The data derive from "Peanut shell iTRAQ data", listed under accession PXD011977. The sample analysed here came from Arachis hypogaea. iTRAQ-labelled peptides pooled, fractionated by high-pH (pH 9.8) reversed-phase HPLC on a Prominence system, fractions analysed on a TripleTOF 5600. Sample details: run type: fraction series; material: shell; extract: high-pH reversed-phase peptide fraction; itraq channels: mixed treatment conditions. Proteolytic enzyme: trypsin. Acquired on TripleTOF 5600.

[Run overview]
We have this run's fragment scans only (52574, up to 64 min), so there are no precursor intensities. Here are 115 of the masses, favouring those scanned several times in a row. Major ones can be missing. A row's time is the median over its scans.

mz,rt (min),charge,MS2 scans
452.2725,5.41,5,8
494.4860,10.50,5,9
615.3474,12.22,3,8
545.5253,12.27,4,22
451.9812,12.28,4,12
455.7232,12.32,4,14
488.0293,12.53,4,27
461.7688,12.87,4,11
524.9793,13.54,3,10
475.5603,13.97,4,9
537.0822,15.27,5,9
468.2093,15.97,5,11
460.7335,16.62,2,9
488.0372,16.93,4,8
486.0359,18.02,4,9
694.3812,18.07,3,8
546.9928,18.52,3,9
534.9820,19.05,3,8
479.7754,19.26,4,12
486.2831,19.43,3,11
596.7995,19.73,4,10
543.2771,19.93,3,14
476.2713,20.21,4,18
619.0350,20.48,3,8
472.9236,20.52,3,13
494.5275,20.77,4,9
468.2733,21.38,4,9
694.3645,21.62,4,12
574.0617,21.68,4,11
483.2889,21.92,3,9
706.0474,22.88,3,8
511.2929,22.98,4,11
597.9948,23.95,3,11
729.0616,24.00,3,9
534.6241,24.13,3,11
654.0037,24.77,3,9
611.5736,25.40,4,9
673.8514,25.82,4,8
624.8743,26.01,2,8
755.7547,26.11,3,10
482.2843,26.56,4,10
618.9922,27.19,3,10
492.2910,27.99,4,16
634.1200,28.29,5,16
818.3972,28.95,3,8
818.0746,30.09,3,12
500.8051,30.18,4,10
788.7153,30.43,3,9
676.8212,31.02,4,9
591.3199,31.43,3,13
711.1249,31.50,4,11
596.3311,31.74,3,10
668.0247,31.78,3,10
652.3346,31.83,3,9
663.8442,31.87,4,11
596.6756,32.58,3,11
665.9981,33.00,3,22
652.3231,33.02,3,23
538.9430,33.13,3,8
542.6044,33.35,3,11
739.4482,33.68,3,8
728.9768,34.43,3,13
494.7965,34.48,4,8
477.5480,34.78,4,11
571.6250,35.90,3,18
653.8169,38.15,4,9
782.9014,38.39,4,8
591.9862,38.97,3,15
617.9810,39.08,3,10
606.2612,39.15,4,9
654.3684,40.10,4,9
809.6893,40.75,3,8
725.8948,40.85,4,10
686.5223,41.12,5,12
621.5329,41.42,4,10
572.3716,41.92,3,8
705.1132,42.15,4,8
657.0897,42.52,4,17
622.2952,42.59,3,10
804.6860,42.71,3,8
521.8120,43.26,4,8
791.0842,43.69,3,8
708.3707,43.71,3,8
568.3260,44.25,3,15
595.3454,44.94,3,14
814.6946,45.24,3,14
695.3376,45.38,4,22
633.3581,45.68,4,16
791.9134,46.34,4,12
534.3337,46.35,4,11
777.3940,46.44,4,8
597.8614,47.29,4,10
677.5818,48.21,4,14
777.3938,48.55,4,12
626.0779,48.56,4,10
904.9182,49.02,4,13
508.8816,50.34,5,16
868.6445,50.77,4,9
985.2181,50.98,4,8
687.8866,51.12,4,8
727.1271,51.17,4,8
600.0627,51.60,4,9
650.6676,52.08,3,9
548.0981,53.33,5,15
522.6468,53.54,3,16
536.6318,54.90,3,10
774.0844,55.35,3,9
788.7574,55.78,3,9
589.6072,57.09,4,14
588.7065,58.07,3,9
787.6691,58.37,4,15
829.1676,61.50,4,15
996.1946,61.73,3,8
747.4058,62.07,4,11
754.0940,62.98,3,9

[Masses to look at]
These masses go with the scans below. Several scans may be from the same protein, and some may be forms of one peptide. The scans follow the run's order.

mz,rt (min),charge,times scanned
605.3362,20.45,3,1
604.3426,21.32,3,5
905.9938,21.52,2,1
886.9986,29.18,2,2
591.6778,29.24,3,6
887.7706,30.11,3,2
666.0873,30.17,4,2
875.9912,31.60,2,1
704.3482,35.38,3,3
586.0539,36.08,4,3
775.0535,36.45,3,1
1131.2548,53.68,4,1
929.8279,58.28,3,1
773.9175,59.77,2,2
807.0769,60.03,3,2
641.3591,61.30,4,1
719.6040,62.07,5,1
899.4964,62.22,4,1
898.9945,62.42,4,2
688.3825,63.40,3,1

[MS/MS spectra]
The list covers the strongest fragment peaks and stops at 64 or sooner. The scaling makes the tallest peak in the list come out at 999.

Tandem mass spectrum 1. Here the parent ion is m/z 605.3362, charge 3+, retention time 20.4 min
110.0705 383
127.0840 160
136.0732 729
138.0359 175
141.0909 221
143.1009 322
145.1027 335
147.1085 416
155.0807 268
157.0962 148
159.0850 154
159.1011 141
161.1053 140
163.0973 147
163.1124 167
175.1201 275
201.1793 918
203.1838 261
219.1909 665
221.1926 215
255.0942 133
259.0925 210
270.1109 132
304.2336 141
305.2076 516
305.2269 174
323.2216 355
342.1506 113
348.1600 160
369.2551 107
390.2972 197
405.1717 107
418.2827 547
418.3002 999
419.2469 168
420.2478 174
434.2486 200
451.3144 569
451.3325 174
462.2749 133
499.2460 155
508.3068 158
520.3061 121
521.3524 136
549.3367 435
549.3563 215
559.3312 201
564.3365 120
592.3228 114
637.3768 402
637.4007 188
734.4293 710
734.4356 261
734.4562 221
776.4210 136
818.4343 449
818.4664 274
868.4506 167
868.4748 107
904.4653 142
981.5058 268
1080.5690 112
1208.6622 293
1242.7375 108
Best hit: [iTRAQ8plex]-IMGPN[Deamidated]YVPGQ[Deamidated]K[iTRAQ8plex]
Certainty: 95%
From: a variant or close relative of Tr-type G domain-containing protein (Ahy_A07g035773, A0A445CEE0)
Identified fragments: 136.0732 is immonium Y, 390.2972 is a1, 418.3002 is b1, 451.3144 is y1, 521.3524 is a2, 549.3367 is b2, 637.3768 is y3, 734.4356 is y4, 818.4343 is b5, 981.5058 is b6, 1080.5690 is b7, 1208.6622 is y8

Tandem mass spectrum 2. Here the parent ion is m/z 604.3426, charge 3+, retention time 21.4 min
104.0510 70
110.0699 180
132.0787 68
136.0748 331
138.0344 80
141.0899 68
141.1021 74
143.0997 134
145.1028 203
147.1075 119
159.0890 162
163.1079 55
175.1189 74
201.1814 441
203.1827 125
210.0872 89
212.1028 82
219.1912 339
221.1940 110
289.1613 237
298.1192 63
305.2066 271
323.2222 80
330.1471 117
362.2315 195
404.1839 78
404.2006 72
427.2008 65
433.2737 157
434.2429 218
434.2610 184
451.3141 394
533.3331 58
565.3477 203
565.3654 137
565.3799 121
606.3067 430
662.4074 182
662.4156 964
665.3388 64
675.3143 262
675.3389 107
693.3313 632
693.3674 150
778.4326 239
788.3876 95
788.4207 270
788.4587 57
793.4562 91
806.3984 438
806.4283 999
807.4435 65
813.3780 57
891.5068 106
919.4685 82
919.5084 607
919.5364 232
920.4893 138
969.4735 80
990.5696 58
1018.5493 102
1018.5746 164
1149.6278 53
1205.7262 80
Best hit: [iTRAQ8plex]-EGDSLLVMPNK[iTRAQ8plex]
Certainty: 99%
From: Tr-type G domain-containing protein (Ahy_B05g075259, A0A444Z0T7)
Identified fragments: 104.0510 is immonium M, 212.1028 is internal-PN, 434.2610 is b1, 451.3141 is y1, 565.3654 is y2, 606.3067 is b3, 662.4156 is y3, 665.3388 is a4, 693.3313 is b4, 778.4326 is a5, 788.4207 is b5-H2O, 793.4562 is y4, 806.4283 is b5, 891.5068 is a6, 919.5084 is b6, 1018.5746 is b7, 1149.6278 is b8, 1205.7262 is y8

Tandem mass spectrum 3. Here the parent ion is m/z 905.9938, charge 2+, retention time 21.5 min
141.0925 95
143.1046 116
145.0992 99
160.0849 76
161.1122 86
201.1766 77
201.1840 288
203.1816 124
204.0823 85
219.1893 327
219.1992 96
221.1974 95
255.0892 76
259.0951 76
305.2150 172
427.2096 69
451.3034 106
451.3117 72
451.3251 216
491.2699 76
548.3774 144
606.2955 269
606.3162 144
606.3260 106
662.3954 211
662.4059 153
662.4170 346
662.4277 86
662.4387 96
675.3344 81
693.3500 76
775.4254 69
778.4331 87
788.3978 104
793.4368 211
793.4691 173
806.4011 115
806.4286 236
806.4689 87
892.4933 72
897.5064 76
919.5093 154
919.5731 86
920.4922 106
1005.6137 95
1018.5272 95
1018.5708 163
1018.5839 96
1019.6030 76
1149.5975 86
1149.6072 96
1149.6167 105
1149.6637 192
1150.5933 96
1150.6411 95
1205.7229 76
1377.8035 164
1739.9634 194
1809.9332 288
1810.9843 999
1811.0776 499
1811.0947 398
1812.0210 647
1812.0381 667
The same neutral mass as scan 2, at another charge and at about the same time. The peaks in common include scan 2's b5, b6, b7, b8, y1, y3, y4 and y8.
Best hit: [iTRAQ8plex]-EGDSLLVMPNK[iTRAQ8plex]
Certainty: 99%
From: Tr-type G domain-containing protein (Ahy_B05g075259, A0A444Z0T7)
Identified fragments: 305.2150 is cleaved tag, 451.3117 is y1, 491.2699 is b2, 606.2955 is b3, 662.4170 is y3, 675.3344 is b4-H2O, 778.4331 is a5, 788.3978 is b5-H2O, 793.4691 is y4, 806.4286 is b5, 897.5064 is prec-NH3++, 919.5093 is b6, 1005.6137 is y6, 1018.5708 is b7, 1149.6167 is b8, 1205.7229 is y8

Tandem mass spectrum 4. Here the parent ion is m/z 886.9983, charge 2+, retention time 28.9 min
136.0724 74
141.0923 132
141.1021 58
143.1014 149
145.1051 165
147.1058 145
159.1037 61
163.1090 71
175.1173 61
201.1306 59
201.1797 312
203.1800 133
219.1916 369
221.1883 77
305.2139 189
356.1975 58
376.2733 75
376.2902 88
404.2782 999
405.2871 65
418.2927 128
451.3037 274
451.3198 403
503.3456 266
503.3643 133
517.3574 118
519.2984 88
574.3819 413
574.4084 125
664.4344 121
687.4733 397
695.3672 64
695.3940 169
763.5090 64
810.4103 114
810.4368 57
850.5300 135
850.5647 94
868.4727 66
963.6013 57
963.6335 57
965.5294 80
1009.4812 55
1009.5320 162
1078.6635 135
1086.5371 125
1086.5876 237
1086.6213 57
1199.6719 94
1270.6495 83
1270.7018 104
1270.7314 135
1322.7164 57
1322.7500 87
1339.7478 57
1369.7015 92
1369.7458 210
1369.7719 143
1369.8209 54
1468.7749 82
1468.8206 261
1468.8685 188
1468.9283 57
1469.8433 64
Best hit: [iTRAQ8plex]-VVAIYIDEDK[iTRAQ8plex]
Certainty: 99%
From: Tr-type G domain-containing protein (Ahy_B05g075259, A0A444Z0T7)
Identified fragments: 305.2139 is cleaved tag, 376.2902 is a1, 404.2782 is b1, 451.3198 is y1, 503.3456 is b2, 574.3819 is b3, 687.4733 is b4, 695.3940 is y3, 810.4103 is y4, 850.5300 is b5, 963.6335 is b6, 1078.6635 is b7, 1270.7018 is y8, 1322.7164 is b9, 1369.7458 is y9

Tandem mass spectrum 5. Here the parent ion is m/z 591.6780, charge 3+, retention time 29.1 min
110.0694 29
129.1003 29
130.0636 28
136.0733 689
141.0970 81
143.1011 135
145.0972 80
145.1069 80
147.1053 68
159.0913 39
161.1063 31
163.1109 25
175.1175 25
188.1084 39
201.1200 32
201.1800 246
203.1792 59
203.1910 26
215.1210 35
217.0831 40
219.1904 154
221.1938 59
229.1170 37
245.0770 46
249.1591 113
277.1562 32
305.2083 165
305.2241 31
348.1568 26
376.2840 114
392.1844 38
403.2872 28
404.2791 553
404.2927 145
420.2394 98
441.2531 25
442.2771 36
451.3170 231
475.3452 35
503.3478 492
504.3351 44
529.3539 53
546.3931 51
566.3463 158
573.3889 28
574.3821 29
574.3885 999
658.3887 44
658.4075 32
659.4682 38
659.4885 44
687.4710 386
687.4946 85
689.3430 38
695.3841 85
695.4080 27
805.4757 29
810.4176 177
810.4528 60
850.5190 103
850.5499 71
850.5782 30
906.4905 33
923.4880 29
The same neutral mass as scan 4, at another charge and at about the same time. Recurring here: scan 4's b1, b2, b3, b4, b5, y1, y3 and y4.
Best hit: [iTRAQ8plex]-VVAIYIDEDK[iTRAQ8plex]
Certainty: 99%
From: Tr-type G domain-containing protein (Ahy_B05g075259, A0A444Z0T7)
Identified fragments: 136.0733 is immonium Y, 217.0831 is internal-DE-CO, 229.1170 is internal-ID, 245.0770 is internal-DE, 249.1591 is internal-IY-CO, 277.1562 is internal-IY, 376.2840 is a1, 404.2791 is b1, 451.3170 is y1, 475.3452 is a2, 503.3478 is b2, 546.3931 is a3, 566.3463 is y2, 574.3885 is b3, 687.4710 is b4, 695.3841 is y3, 810.4176 is y4, 850.5190 is b5, 923.4880 is y5

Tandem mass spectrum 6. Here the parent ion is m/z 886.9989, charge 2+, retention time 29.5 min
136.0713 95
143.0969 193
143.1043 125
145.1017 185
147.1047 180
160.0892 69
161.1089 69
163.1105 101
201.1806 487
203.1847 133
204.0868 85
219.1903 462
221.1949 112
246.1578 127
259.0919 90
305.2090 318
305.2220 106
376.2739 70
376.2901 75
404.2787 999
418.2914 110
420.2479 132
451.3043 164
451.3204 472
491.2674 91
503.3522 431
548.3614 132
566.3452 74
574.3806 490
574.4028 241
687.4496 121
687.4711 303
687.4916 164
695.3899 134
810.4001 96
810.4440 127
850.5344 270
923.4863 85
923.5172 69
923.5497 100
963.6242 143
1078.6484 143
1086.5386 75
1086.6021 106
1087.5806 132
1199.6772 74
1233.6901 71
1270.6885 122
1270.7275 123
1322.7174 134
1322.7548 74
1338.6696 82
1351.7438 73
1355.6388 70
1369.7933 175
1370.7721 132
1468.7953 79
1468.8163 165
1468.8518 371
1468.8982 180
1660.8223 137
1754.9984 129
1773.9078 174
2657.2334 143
Same precursor as scan 4. Recurring here: scan 4's b5, b6, b7, b9, y1, y3, y4 and y8.
Best hit: [iTRAQ8plex]-VVAIYIDEDK[iTRAQ8plex]
Certainty: 99%
From: Tr-type G domain-containing protein (Ahy_B05g075259, A0A444Z0T7)
Identified fragments: 376.2901 is a1, 404.2787 is b1, 451.3204 is y1, 503.3522 is b2, 566.3452 is y2, 574.3806 is b3, 687.4711 is b4, 695.3899 is y3, 810.4001 is y4, 850.5344 is b5, 923.4863 is y5, 963.6242 is b6, 1078.6484 is b7, 1270.6885 is y8, 1322.7174 is b9, 1351.7438 is y9-H2O

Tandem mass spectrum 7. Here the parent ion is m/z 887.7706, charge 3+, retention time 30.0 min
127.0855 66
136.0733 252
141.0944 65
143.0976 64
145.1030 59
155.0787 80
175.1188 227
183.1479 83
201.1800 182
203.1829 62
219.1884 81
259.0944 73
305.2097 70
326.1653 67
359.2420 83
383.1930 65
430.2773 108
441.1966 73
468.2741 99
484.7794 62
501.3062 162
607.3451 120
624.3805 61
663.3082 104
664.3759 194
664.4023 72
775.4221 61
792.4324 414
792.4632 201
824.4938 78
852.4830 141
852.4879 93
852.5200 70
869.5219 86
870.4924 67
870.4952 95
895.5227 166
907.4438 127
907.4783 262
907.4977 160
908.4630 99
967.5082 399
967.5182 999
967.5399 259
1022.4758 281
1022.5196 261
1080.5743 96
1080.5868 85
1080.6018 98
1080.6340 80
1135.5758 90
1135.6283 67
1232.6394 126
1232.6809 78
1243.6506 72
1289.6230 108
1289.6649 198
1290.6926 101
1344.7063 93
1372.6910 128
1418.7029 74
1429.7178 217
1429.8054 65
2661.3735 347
Best hit: [iTRAQ8plex]-YRVEN[Deamidated]LYEGPLDDQYAAAIR
Certainty: 99%
From: Tr-type G domain-containing protein (Ahy_A07g035773, A0A445CEE0)
Identified fragments: 136.0733 is immonium Y, 175.1188 is y1, 359.2420 is y3, 383.1930 is internal-GPLD, 430.2773 is y4, 441.1966 is internal-PLDD, 468.2741 is b1, 501.3062 is y5, 607.3451 is b2-NH3, 624.3805 is b2, 664.3759 is y6, 775.4221 is y7-NH3, 792.4324 is y7, 824.4938 is a4, 852.4879 is b4, 907.4783 is y8, 967.5182 is b5, 1022.4758 is y9, 1080.6018 is b6, 1135.5758 is y10, 1232.6394 is y11, 1243.6506 is b7, 1289.6649 is y12, 1344.7063 is a8, 1372.6910 is b8, 1418.7029 is y13, 1429.7178 is b9

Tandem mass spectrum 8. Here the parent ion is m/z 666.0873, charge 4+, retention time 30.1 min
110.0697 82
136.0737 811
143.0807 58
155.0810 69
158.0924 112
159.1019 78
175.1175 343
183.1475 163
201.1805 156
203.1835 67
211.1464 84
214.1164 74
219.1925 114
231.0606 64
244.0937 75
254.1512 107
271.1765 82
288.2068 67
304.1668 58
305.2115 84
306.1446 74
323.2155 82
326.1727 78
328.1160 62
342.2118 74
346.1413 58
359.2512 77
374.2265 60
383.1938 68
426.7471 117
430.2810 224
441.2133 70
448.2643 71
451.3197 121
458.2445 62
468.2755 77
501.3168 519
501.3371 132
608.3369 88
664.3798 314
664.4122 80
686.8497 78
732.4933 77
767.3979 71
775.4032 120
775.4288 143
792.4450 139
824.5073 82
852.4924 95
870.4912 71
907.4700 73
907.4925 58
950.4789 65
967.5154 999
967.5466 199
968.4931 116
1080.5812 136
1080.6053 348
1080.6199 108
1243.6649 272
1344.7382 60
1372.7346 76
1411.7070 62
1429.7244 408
The same neutral mass as scan 7, in a different charge state and at about the same time. The peaks in common include scan 7's b7, b9, y1, y4, y5, y6, y7 and y8.
Best hit: [iTRAQ8plex]-YRVEN[Deamidated]LYEGPLDDQYAAAIR
Certainty: 99%
From: Tr-type G domain-containing protein (Ahy_A07g035773, A0A445CEE0)
Identified fragments: 136.0737 is immonium Y, 143.0807 is internal-AA, 155.0810 is internal-GP, 158.0924 is y1-NH3, 175.1175 is y1, 211.1464 is internal-PL, 231.0606 is internal-DD, 244.0937 is internal-DQ, 271.1765 is y2-NH3, 288.2068 is y2, 305.2115 is cleaved tag, 306.1446 is internal-YAA, 326.1727 is internal-PLD, 342.2118 is y3-NH3, 383.1938 is internal-GPLD, 426.7471 is b4++, 430.2810 is y4, 468.2755 is b1, 501.3168 is y5, 664.3798 is y6, 686.8497 is b8++, 775.4032 is y7-NH3, 792.4450 is y7, 852.4924 is b4, 907.4700 is y8, 950.4789 is b5-NH3, 967.5154 is b5, 1080.6053 is b6, 1243.6649 is b7, 1411.7070 is b9-H2O, 1429.7244 is b9

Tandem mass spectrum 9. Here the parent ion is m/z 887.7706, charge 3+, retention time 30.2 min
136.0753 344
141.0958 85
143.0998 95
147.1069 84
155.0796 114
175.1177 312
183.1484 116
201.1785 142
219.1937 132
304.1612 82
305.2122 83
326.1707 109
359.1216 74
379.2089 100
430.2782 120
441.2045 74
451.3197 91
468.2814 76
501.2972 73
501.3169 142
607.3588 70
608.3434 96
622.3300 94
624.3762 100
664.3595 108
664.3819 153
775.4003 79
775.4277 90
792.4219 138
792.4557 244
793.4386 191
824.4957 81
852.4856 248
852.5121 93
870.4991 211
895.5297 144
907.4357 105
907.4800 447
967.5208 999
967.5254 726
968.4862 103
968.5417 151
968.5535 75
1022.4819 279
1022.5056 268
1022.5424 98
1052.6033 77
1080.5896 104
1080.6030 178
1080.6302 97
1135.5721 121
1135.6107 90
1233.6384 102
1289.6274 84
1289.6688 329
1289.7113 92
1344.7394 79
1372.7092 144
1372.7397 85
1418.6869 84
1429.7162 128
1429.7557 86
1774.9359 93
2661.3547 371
The same precursor as scan 7 and at about the same time. Shared peaks include that scan's y5, y6, y7, y8, y9, y10, y12 and y13.
Best hit: [iTRAQ8plex]-YRVEN[Deamidated]LYEGPLDDQYAAAIR
Certainty: 99%
From: Tr-type G domain-containing protein (Ahy_A07g035773, A0A445CEE0)
Identified fragments: 136.0753 is immonium Y, 175.1177 is y1, 305.2122 is cleaved tag, 326.1707 is internal-PLD, 359.1216 is internal-DDQ, 430.2782 is y4, 468.2814 is b1, 501.3169 is y5, 607.3588 is b2-NH3, 622.3300 is b7++, 624.3762 is b2, 664.3819 is y6, 775.4003 is y7-NH3, 792.4219 is y7, 824.4957 is a4, 852.4856 is b4, 907.4800 is y8, 967.5208 is b5, 1022.4819 is y9, 1052.6033 is a6, 1080.6030 is b6, 1135.5721 is y10, 1289.6688 is y12, 1372.7092 is b8, 1418.6869 is y13, 1429.7162 is b9, 2661.3547 is prec

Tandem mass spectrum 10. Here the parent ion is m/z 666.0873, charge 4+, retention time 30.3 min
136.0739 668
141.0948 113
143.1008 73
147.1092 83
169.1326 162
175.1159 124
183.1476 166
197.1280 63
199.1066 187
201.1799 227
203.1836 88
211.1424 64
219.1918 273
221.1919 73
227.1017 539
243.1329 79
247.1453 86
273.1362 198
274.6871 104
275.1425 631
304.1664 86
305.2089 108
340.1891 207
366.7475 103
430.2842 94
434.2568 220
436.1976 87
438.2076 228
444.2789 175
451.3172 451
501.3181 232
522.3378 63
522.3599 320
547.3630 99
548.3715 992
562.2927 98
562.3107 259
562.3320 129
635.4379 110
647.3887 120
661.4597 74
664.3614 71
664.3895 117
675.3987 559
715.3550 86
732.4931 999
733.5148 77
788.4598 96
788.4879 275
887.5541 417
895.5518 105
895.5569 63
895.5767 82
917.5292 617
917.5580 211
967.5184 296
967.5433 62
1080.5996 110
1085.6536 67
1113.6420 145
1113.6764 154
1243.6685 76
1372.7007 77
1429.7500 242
The same precursor as scan 8 and at about the same time. Shared peaks include scan 8's b5, b6, b7, b9, y1, y4, y5 and y6.
Best hit: [iTRAQ8plex]-YRVEN[Deamidated]LYEGPLDDQYAAAIR
Certainty: 60%
From: Tr-type G domain-containing protein (Ahy_A07g035773, A0A445CEE0), if the peptide is right
Identified fragments: 136.0739 is immonium Y, 175.1159 is y1, 430.2842 is y4, 501.3181 is y5, 664.3895 is y6, 715.3550 is b9++, 967.5184 is b5, 1080.5996 is b6, 1243.6685 is b7, 1372.7007 is b8, 1429.7500 is b9

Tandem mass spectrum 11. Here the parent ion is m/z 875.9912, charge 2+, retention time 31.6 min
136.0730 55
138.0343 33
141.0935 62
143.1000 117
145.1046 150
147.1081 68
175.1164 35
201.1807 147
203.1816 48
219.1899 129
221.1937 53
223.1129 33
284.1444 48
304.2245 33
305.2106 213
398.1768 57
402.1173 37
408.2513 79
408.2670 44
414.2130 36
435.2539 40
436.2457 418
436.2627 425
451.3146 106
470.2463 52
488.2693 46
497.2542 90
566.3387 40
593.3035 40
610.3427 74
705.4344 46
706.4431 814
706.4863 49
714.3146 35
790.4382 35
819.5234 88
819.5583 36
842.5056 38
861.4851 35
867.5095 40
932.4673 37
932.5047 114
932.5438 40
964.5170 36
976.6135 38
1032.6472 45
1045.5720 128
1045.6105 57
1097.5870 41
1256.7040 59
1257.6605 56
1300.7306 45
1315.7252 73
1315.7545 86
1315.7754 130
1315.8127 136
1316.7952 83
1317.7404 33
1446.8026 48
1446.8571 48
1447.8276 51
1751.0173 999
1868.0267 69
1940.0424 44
Best hit: [iTRAQ8plex]-MPWNVIPGTK[iTRAQ8plex]
Certainty: 95%
From: Protein transport protein SEC23 (Ahy_A09g045916, A0A445BNI6)
Identified fragments: 305.2106 is cleaved tag, 408.2513 is a1, 436.2457 is b1, 451.3146 is y1, 497.2542 is internal-PWNV, 706.4431 is y4, 819.5234 is y5, 867.5095 is prec-NH3++, 932.5047 is b5, 1032.6472 is y7, 1045.5720 is b6, 1315.7754 is y9, 1751.0173 is prec

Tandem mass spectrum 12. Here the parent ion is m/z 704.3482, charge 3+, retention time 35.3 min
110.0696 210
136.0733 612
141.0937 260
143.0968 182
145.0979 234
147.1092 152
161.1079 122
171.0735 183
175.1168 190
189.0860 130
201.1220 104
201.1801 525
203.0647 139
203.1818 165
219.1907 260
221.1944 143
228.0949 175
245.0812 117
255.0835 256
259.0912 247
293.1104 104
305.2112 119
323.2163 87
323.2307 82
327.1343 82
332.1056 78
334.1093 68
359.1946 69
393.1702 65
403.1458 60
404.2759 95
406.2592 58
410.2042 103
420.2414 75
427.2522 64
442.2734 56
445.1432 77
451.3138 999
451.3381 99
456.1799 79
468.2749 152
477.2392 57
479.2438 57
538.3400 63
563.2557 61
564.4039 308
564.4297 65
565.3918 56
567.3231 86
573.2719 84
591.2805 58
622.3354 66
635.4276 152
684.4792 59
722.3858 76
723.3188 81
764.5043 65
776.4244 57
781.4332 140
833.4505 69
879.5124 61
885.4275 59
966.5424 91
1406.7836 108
Best hit: STGISLYYEMSDEALK[iTRAQ8plex]
Certainty: 99%
From: Tr-type G domain-containing protein (Ahy_A07g035773, A0A445CEE0)
Identified fragments: 136.0733 is immonium Y, 171.0735 is b2-H2O, 189.0860 is b2, 228.0949 is b3-H2O, 305.2112 is cleaved tag, 334.1093 is internal-MSD, 359.1946 is b4, 403.1458 is internal-SDEA, 451.3138 is y1, 456.1799 is internal-YYE, 564.4039 is y2, 635.4276 is y3, 722.3858 is b7, 879.5124 is y5, 885.4275 is b8, 966.5424 is y6

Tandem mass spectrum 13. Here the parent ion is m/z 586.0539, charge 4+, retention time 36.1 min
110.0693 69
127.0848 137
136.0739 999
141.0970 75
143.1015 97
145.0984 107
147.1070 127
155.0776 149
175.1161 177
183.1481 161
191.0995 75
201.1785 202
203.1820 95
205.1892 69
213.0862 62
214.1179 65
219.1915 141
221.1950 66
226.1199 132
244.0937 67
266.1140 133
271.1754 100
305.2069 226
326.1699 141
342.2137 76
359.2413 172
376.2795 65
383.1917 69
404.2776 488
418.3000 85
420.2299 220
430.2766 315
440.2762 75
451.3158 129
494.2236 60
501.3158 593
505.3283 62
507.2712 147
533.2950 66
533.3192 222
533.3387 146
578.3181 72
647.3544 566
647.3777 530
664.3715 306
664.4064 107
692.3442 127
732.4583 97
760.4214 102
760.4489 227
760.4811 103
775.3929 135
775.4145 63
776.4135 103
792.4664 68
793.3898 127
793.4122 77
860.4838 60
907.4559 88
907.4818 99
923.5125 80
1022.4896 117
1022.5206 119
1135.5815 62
Compared with scan 7, the neutral mass is about 320.10 Da lighter. Shared peaks include scan 7's y1, y3, y4, y5, y6, y9 and y10.
Best hit: [iTRAQ8plex]-VENLYEGPLDDQYAAAIR
Certainty: 99%
From: Tr-type G domain-containing protein (Ahy_A07g035773, A0A445CEE0)
Identified fragments: 136.0739 is immonium Y, 175.1161 is y1, 214.1179 is internal-AAA, 244.0937 is internal-EN, 271.1754 is y2-NH3, 326.1699 is internal-PLD, 342.2137 is y3-NH3, 359.2413 is y3, 376.2795 is a1, 383.1917 is internal-GPLD, 404.2776 is b1, 430.2766 is y4, 501.3158 is y5, 505.3283 is a2, 533.3192 is b2, 647.3544 is y6-NH3, 647.3777 is b3, 664.3715 is y6, 732.4583 is a4, 760.4489 is b4, 775.4145 is y7-NH3, 907.4559 is y8, 923.5125 is b5, 1022.4896 is y9, 1135.5815 is y10

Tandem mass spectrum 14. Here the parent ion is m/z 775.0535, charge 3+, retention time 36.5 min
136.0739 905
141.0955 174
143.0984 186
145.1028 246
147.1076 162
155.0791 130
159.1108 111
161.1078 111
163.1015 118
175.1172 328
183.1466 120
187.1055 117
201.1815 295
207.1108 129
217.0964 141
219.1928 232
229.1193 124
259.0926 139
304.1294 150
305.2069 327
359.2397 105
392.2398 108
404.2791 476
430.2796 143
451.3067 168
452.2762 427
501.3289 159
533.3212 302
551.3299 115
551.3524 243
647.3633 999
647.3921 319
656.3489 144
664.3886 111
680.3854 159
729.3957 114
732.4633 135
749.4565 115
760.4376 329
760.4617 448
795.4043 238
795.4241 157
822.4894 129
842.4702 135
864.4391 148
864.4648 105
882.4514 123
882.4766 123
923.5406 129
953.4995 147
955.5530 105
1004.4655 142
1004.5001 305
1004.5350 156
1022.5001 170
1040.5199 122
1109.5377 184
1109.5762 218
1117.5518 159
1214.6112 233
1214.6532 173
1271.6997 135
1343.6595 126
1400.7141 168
Best hit: [iTRAQ8plex]-VENLYEGPLD[Dehydrated]DQYAAAIR
Certainty: 45%
Not ruled out: [iTRAQ8plex]-VENLYEGPLDD[Dehydrated]QYAAAIR, probability 45%
From: Tr-type G domain-containing protein (Ahy_A07g035773, A0A445CEE0)
Identified fragments (best match): 136.0739 is immonium Y, 175.1172 is y1, 359.2397 is y3, 404.2791 is b1, 430.2796 is y4, 533.3212 is b2, 647.3633 is b3, 664.3886 is y6, 760.4617 is b4, 1004.4655 is y9, 1109.5762 is b7, 1117.5518 is y10, 1214.6112 is y11

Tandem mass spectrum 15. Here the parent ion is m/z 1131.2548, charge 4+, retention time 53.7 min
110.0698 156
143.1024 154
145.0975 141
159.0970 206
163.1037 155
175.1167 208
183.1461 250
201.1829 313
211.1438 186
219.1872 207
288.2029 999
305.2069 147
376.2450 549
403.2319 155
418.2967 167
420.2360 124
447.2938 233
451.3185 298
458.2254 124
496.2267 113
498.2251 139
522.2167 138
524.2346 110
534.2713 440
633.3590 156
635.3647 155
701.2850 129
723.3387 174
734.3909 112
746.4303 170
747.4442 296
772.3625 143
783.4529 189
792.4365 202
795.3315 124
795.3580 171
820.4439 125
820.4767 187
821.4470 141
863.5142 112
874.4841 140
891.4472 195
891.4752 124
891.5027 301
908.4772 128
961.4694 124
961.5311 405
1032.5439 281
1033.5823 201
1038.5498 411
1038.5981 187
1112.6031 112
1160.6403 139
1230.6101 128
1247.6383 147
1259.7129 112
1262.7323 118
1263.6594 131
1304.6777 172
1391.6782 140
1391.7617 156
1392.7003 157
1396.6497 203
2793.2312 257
Best hit: [iTRAQ8plex]-AATSGQAFPQ[Deamidated]C[Carbamidomethyl]VFDHWDM[Oxidation]MSSDPLESGSQASQLVMDIR picked at isotope +1
Certainty: 85%
From: Tr-type G domain-containing protein (Ahy_A07g035773, A0A445CEE0)
Identified fragments: 110.0698 is immonium H, 175.1167 is y1, 211.1438 is internal-PL, 288.2029 is y2, 376.2450 is b1, 403.2319 is y3, 447.2938 is b2, 534.2713 is y4, 635.3647 is b4, 746.4303 is y6, 820.4439 is b6, 821.4470 is b6 isotope, 874.4841 is y7, 891.4752 is b7, 961.5311 is y8, 1032.5439 is y9, 1038.5498 is b8, 1230.6101 is y11-NH3, 1247.6383 is y11, 1304.6777 is y12, 1391.6782 is y13

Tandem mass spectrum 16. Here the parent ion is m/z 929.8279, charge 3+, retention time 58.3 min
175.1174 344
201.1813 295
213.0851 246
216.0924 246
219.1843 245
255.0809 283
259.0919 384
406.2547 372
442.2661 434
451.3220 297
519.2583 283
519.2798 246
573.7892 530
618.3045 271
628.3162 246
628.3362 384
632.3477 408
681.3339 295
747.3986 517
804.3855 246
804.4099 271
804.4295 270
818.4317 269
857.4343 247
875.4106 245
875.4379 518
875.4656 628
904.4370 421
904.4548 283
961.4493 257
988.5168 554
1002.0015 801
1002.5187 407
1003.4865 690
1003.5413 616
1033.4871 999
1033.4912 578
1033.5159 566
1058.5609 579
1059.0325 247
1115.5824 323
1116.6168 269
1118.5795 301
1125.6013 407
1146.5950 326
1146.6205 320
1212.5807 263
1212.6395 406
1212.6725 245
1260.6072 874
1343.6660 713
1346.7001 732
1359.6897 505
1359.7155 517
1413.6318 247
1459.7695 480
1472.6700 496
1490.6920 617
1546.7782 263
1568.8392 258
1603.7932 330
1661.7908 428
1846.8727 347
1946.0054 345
Best hit: [iTRAQ8plex]-TPEPFQDQVIVLIGGAASAVDISR
Certainty: 90%
From: Flavin-containing monooxygenase (Ahy_B05g079038, A0A444Z8U5)
Identified fragments: 175.1174 is y1, 406.2547 is b1, 632.3477 is b3, 747.3986 is y7, 818.4317 is y8, 1116.6168 is y12, 1212.6725 is y13-NH3, 1346.7001 is b9, 1459.7695 is b10
Likely interfering peptide: [iTRAQ8plex]-HGEFEELNTEILGVSVDSVFSHLAWVQTDR/4 at m/z 930.45, with 628.3362 is b3, 875.4379 is y7, 904.4370 is b5, 988.5168 is y8, 1033.4871 is b6, 1260.6072 is b8, 1490.6920 is b10, 1603.7932 is b11

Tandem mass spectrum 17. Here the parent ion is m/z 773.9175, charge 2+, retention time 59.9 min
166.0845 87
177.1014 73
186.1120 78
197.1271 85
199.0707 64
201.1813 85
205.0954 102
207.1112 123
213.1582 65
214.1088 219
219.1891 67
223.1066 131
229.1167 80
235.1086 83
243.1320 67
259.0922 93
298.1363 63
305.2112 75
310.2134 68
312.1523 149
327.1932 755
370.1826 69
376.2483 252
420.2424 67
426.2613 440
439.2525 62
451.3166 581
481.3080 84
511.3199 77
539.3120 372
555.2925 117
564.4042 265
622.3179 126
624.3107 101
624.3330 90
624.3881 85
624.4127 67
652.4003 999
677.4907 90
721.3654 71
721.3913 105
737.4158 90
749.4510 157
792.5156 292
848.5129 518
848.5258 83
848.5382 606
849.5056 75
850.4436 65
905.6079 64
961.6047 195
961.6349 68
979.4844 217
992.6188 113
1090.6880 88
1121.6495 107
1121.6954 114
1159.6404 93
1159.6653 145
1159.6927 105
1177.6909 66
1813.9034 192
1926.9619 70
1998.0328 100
Best hit: [iTRAQ8plex]-AYLPVIESFGF
Certainty: 99%
From: Tr-type G domain-containing protein (Ahy_A07g035773, A0A445CEE0)
Identified fragments: 166.0845 is y1, 205.0954 is y2-H2O, 223.1066 is y2, 305.2112 is cleaved tag, 310.2134 is internal-LPV, 370.1826 is y3, 376.2483 is b1, 439.2525 is internal-PVIE, 511.3199 is a2, 539.3120 is b2, 624.4127 is a3, 652.4003 is b3, 749.4510 is b4, 848.5129 is b5, 961.6047 is b6, 1159.6653 is b8-H2O, 1177.6909 is b8

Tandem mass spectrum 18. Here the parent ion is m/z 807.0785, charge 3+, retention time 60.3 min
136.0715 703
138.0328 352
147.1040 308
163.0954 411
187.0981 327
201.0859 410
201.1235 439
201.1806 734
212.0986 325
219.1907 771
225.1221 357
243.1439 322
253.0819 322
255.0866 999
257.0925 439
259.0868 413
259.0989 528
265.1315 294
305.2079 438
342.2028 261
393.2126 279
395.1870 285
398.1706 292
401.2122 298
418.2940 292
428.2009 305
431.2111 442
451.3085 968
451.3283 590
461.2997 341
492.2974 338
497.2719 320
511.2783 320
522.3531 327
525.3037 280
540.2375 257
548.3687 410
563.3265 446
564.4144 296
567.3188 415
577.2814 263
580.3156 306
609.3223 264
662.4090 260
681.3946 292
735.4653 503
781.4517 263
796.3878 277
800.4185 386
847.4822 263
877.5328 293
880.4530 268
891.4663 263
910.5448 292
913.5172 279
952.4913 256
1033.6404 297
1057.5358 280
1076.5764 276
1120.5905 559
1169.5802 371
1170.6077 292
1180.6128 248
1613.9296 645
Best hit: [iTRAQ8plex]-FDLM[Oxidation]LLDMGSEGQVAGLFR
Certainty: 65%
Not ruled out: [iTRAQ8plex]-FDLMLLDM[Oxidation]GSEGQVAGLFR, probability 25%
From: Glucosamine/galactosamine-6-phosphate isomerase domain-containing protein (Ahy_A07g034189, A0A445CB67)
Identified fragments (best match): 492.2974 is y4, 563.3265 is y5, 567.3188 is b2, 662.4090 is y6, 847.4822 is y8, 1120.5905 is y11

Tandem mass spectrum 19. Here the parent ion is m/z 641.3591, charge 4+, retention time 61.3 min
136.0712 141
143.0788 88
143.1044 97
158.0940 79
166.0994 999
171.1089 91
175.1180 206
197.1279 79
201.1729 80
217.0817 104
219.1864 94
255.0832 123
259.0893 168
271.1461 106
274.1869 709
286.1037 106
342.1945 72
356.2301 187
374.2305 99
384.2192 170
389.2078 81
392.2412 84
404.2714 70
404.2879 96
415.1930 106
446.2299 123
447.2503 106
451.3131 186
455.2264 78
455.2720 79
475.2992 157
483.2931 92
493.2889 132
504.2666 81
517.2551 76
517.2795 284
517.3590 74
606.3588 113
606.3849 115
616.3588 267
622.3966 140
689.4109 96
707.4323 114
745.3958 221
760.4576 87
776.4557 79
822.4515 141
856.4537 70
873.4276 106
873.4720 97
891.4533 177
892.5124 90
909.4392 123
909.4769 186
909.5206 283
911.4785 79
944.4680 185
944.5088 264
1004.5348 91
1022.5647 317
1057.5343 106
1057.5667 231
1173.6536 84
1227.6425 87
Best hit: [iTRAQ8plex]-STLTDSLVAAAGIIAQEVAGDVR picked at isotope +1
Certainty: 99%
From: Tr-type G domain-containing protein (Ahy_A07g035773, A0A445CEE0)
Identified fragments: 158.0940 is y1-NH3, 175.1180 is y1, 274.1869 is y2, 389.2078 is y3, 392.2412 is b1, 446.2299 is y4, 493.2889 is b2, 517.2795 is y5, 606.3849 is b3, 689.4109 is b4-H2O, 707.4323 is b4, 745.3958 is y7, 822.4515 is b5, 873.4276 is y8, 909.4769 is b6, 944.4680 is y9, 1022.5647 is b7, 1057.5667 is y10

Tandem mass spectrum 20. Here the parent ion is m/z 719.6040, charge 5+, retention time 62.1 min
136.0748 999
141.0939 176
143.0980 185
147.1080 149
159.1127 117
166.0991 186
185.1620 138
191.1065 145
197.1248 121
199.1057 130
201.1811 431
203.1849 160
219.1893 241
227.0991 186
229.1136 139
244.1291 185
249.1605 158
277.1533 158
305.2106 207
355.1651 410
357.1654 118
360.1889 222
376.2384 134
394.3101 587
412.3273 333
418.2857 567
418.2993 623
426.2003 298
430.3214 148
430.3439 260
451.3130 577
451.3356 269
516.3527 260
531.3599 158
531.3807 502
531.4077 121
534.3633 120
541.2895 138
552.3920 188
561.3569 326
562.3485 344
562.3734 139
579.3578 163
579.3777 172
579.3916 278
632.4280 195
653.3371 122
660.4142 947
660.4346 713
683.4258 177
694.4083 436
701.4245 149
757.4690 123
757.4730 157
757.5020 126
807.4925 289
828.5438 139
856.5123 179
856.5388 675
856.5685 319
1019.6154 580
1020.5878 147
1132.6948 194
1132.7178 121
Best hit: [iTRAQ8plex]-LLEPVYLVEIQAPEQALGGIYSVLN[Deamidated]QK[iTRAQ8plex]
Certainty: 90%
From: Tr-type G domain-containing protein (Ahy_A07g035773, A0A445CEE0)
Identified fragments: 136.0748 is immonium Y, 305.2106 is cleaved tag, 418.2993 is b1, 426.2003 is internal-QAPE, 451.3130 is y1, 531.3807 is b2, 562.3485 is y2-NH3, 579.3777 is y2, 632.4280 is a3, 660.4142 is b3, 694.4083 is y3, 757.4730 is b4, 807.4925 is y4, 856.5388 is b5, 1019.6154 is b6, 1132.6948 is b7

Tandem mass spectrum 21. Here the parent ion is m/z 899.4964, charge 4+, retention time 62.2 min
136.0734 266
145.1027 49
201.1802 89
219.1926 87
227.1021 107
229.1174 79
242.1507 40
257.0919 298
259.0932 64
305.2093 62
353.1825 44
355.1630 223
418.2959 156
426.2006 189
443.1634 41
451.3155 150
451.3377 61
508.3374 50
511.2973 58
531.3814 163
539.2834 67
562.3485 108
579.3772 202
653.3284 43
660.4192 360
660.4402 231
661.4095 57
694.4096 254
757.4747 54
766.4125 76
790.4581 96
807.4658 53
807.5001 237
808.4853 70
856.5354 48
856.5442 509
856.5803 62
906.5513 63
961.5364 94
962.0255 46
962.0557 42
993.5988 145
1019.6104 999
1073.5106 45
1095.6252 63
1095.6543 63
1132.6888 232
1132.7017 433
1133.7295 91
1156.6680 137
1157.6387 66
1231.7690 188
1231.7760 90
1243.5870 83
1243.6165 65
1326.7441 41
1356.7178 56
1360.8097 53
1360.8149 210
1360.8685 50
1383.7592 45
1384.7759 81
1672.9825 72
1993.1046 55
Best hit: [iTRAQ8plex]-LLEPVYLVEIQAPEQALGGIYSVLN[Deamidated]QK[iTRAQ8plex] picked at isotope +1
Certainty: 65%
Not ruled out: [iTRAQ8plex]-LLEPVYLVEIQAPEQ[Deamidated]ALGGIYSVLN[Deamidated]QK[iTRAQ8plex], probability 15%
From: Tr-type G domain-containing protein (Ahy_A07g035773, A0A445CEE0)
Identified fragments (best match): 136.0734 is immonium Y, 227.1021 is internal-EP, 229.1174 is internal-VE, 242.1507 is internal-IQ, 355.1630 is internal-PEQ, 418.2959 is b1, 426.2006 is internal-QAPE, 451.3155 is y1, 531.3814 is b2, 539.2834 is internal-PEQAL, 562.3485 is y2-NH3, 579.3772 is y2, 660.4192 is b3, 694.4096 is y3, 757.4747 is b4, 790.4581 is y4-NH3, 807.5001 is y4, 856.5442 is b5, 906.5513 is y5, 961.5364 is y15++, 993.5988 is y6, 1019.6104 is b6, 1132.6888 is b7, 1156.6680 is y7, 1231.7690 is b8, 1326.7441 is y9, 1360.8097 is b9, 1383.7592 is y10, 1672.9825 is b12, 1993.1046 is y16

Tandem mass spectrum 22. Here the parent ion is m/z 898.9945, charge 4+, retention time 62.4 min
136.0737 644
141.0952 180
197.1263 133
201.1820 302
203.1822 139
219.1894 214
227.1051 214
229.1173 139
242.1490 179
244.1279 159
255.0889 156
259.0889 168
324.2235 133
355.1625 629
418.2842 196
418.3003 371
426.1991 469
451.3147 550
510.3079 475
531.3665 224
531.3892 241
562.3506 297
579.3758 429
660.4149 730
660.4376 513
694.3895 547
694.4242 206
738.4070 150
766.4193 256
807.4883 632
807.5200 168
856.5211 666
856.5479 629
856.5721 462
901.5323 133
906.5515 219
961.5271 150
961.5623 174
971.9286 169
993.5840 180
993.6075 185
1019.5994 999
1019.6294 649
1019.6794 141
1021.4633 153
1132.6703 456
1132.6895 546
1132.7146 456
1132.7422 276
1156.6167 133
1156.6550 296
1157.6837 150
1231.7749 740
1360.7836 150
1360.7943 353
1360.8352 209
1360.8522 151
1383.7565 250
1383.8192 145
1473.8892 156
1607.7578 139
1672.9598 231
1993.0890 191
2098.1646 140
Relative to scan 20, this peptide measures about 1.03 Da lighter. Shared peaks include that scan's b1, b2, b3, b5, b6, b7, y1 and y2.
Best hit: [iTRAQ8plex]-LLEPVYLVEIQAPEQALGGIYSVLNQK[iTRAQ8plex]
Certainty: 99%
From: Tr-type G domain-containing protein (Ahy_A07g035773, A0A445CEE0)
Identified fragments: 136.0737 is immonium Y, 242.1490 is internal-ALG, 355.1625 is internal-PEQ, 418.3003 is b1, 426.1991 is internal-QAPE, 451.3147 is y1, 531.3892 is b2, 562.3506 is y2-NH3, 579.3758 is y2, 660.4149 is b3, 766.4193 is y25++++, 856.5479 is b5, 1019.5994 is b6, 1132.6895 is b7, 1231.7749 is b8, 1360.7943 is b9, 1473.8892 is b10, 1672.9598 is b12, 2098.1646 is b16

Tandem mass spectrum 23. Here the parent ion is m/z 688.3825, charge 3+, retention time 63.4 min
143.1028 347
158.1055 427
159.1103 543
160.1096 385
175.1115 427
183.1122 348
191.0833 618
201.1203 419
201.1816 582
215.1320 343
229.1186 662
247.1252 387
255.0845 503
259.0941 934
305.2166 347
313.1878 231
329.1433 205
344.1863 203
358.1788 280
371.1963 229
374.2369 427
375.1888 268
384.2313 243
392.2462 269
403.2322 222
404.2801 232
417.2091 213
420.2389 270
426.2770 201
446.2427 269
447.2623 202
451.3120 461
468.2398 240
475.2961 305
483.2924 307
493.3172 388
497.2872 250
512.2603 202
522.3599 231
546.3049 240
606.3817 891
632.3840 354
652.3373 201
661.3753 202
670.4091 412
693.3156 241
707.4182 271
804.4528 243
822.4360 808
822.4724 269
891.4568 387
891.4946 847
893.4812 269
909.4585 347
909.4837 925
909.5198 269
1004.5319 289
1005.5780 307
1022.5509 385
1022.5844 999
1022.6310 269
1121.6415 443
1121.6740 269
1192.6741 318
Best hit: [iTRAQ8plex]-STLTDSLVAAAGIIAQEV
Certainty: 99%
From: Tr-type G domain-containing protein (Ahy_A07g035773, A0A445CEE0)
Identified fragments: 229.1186 is y2-H2O, 247.1252 is y2, 313.1878 is internal-IAQ, 329.1433 is internal-AQE, 375.1888 is y3, 392.2462 is b1, 606.3817 is b3, 707.4182 is b4, 804.4528 is b5-H2O, 822.4360 is b5, 891.4568 is b6-H2O, 909.4837 is b6, 1022.5509 is b7, 1121.6415 is b8, 1192.6741 is b9

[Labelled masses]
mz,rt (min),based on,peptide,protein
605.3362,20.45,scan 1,[iTRAQ8plex]-IMGPN[Deamidated]YVPGQ[Deamidated]K[iTRAQ8plex],a variant or close relative of Tr-type G domain-containing protein (A0A445CEE0)
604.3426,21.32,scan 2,[iTRAQ8plex]-EGDSLLVMPNK[iTRAQ8plex],Tr-type G domain-containing protein (A0A444Z0T7)
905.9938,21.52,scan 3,[iTRAQ8plex]-EGDSLLVMPNK[iTRAQ8plex],Tr-type G domain-containing protein (A0A444Z0T7)
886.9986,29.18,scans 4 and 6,[iTRAQ8plex]-VVAIYIDEDK[iTRAQ8plex],Tr-type G domain-containing protein (A0A444Z0T7)
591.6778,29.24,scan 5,[iTRAQ8plex]-VVAIYIDEDK[iTRAQ8plex],Tr-type G domain-containing protein (A0A444Z0T7)
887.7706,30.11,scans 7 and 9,[iTRAQ8plex]-YRVEN[Deamidated]LYEGPLDDQYAAAIR,Tr-type G domain-containing protein (A0A445CEE0)
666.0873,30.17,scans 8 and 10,[iTRAQ8plex]-YRVEN[Deamidated]LYEGPLDDQYAAAIR,Tr-type G domain-containing protein (A0A445CEE0)
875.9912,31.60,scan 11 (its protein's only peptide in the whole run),[iTRAQ8plex]-MPWNVIPGTK[iTRAQ8plex],Protein transport protein SEC23 (A0A445BNI6) (rests on one peptide)
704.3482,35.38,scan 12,STGISLYYEMSDEALK[iTRAQ8plex],Tr-type G domain-containing protein (A0A445CEE0)
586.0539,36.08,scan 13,[iTRAQ8plex]-VENLYEGPLDDQYAAAIR,Tr-type G domain-containing protein (A0A445CEE0)
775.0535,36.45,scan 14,[iTRAQ8plex]-VENLYEGPLD[Dehydrated]DQYAAAIR (site uncertain),Tr-type G domain-containing protein (A0A445CEE0)
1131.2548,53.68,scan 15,[iTRAQ8plex]-AATSGQAFPQ[Deamidated]C[Carbamidomethyl]VFDHWDM[Oxidation]MSSDPLESGSQASQLVMDIR picked at isotope +1,Tr-type G domain-containing protein (A0A445CEE0)
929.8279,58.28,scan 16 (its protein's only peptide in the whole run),[iTRAQ8plex]-TPEPFQDQVIVLIGGAASAVDISR,Flavin-containing monooxygenase (A0A444Z8U5) (rests on one peptide)
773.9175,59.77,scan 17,[iTRAQ8plex]-AYLPVIESFGF,Tr-type G domain-containing protein (A0A445CEE0)
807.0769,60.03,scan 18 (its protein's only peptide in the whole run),[iTRAQ8plex]-FDLM[Oxidation]LLDMGSEGQVAGLFR (site uncertain),Glucosamine/galactosamine-6-phosphate isomerase domain-containing protein (A0A445CB67) (rests on one peptide)
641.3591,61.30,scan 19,[iTRAQ8plex]-STLTDSLVAAAGIIAQEVAGDVR picked at isotope +1,Tr-type G domain-containing protein (A0A445CEE0)
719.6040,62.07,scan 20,[iTRAQ8plex]-LLEPVYLVEIQAPEQALGGIYSVLN[Deamidated]QK[iTRAQ8plex],Tr-type G domain-containing protein (A0A445CEE0)
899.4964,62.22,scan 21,[iTRAQ8plex]-LLEPVYLVEIQAPEQALGGIYSVLN[Deamidated]QK[iTRAQ8plex] picked at isotope +1 (modification uncertain),Tr-type G domain-containing protein (A0A445CEE0)
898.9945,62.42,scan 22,[iTRAQ8plex]-LLEPVYLVEIQAPEQALGGIYSVLNQK[iTRAQ8plex],Tr-type G domain-containing protein (A0A445CEE0)
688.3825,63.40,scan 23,[iTRAQ8plex]-STLTDSLVAAAGIIAQEV,Tr-type G domain-containing protein (A0A445CEE0)

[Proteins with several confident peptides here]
- Scans 1, 7, 8, 9, 12, 13, 14, 15, 17, 19, 20, 21, 22 and 23: 9 peptides of Tr-type G domain-containing protein (Ahy_A07g035773, A0A445CEE0) or of its close relatives. Scan 10 may belong here too.
- Scans 2, 3, 4, 5 and 6: 2 peptides of Tr-type G domain-containing protein (Ahy_B05g075259, A0A444Z0T7). These scans cover residues 335-345 and 350-359 of its 503 residues.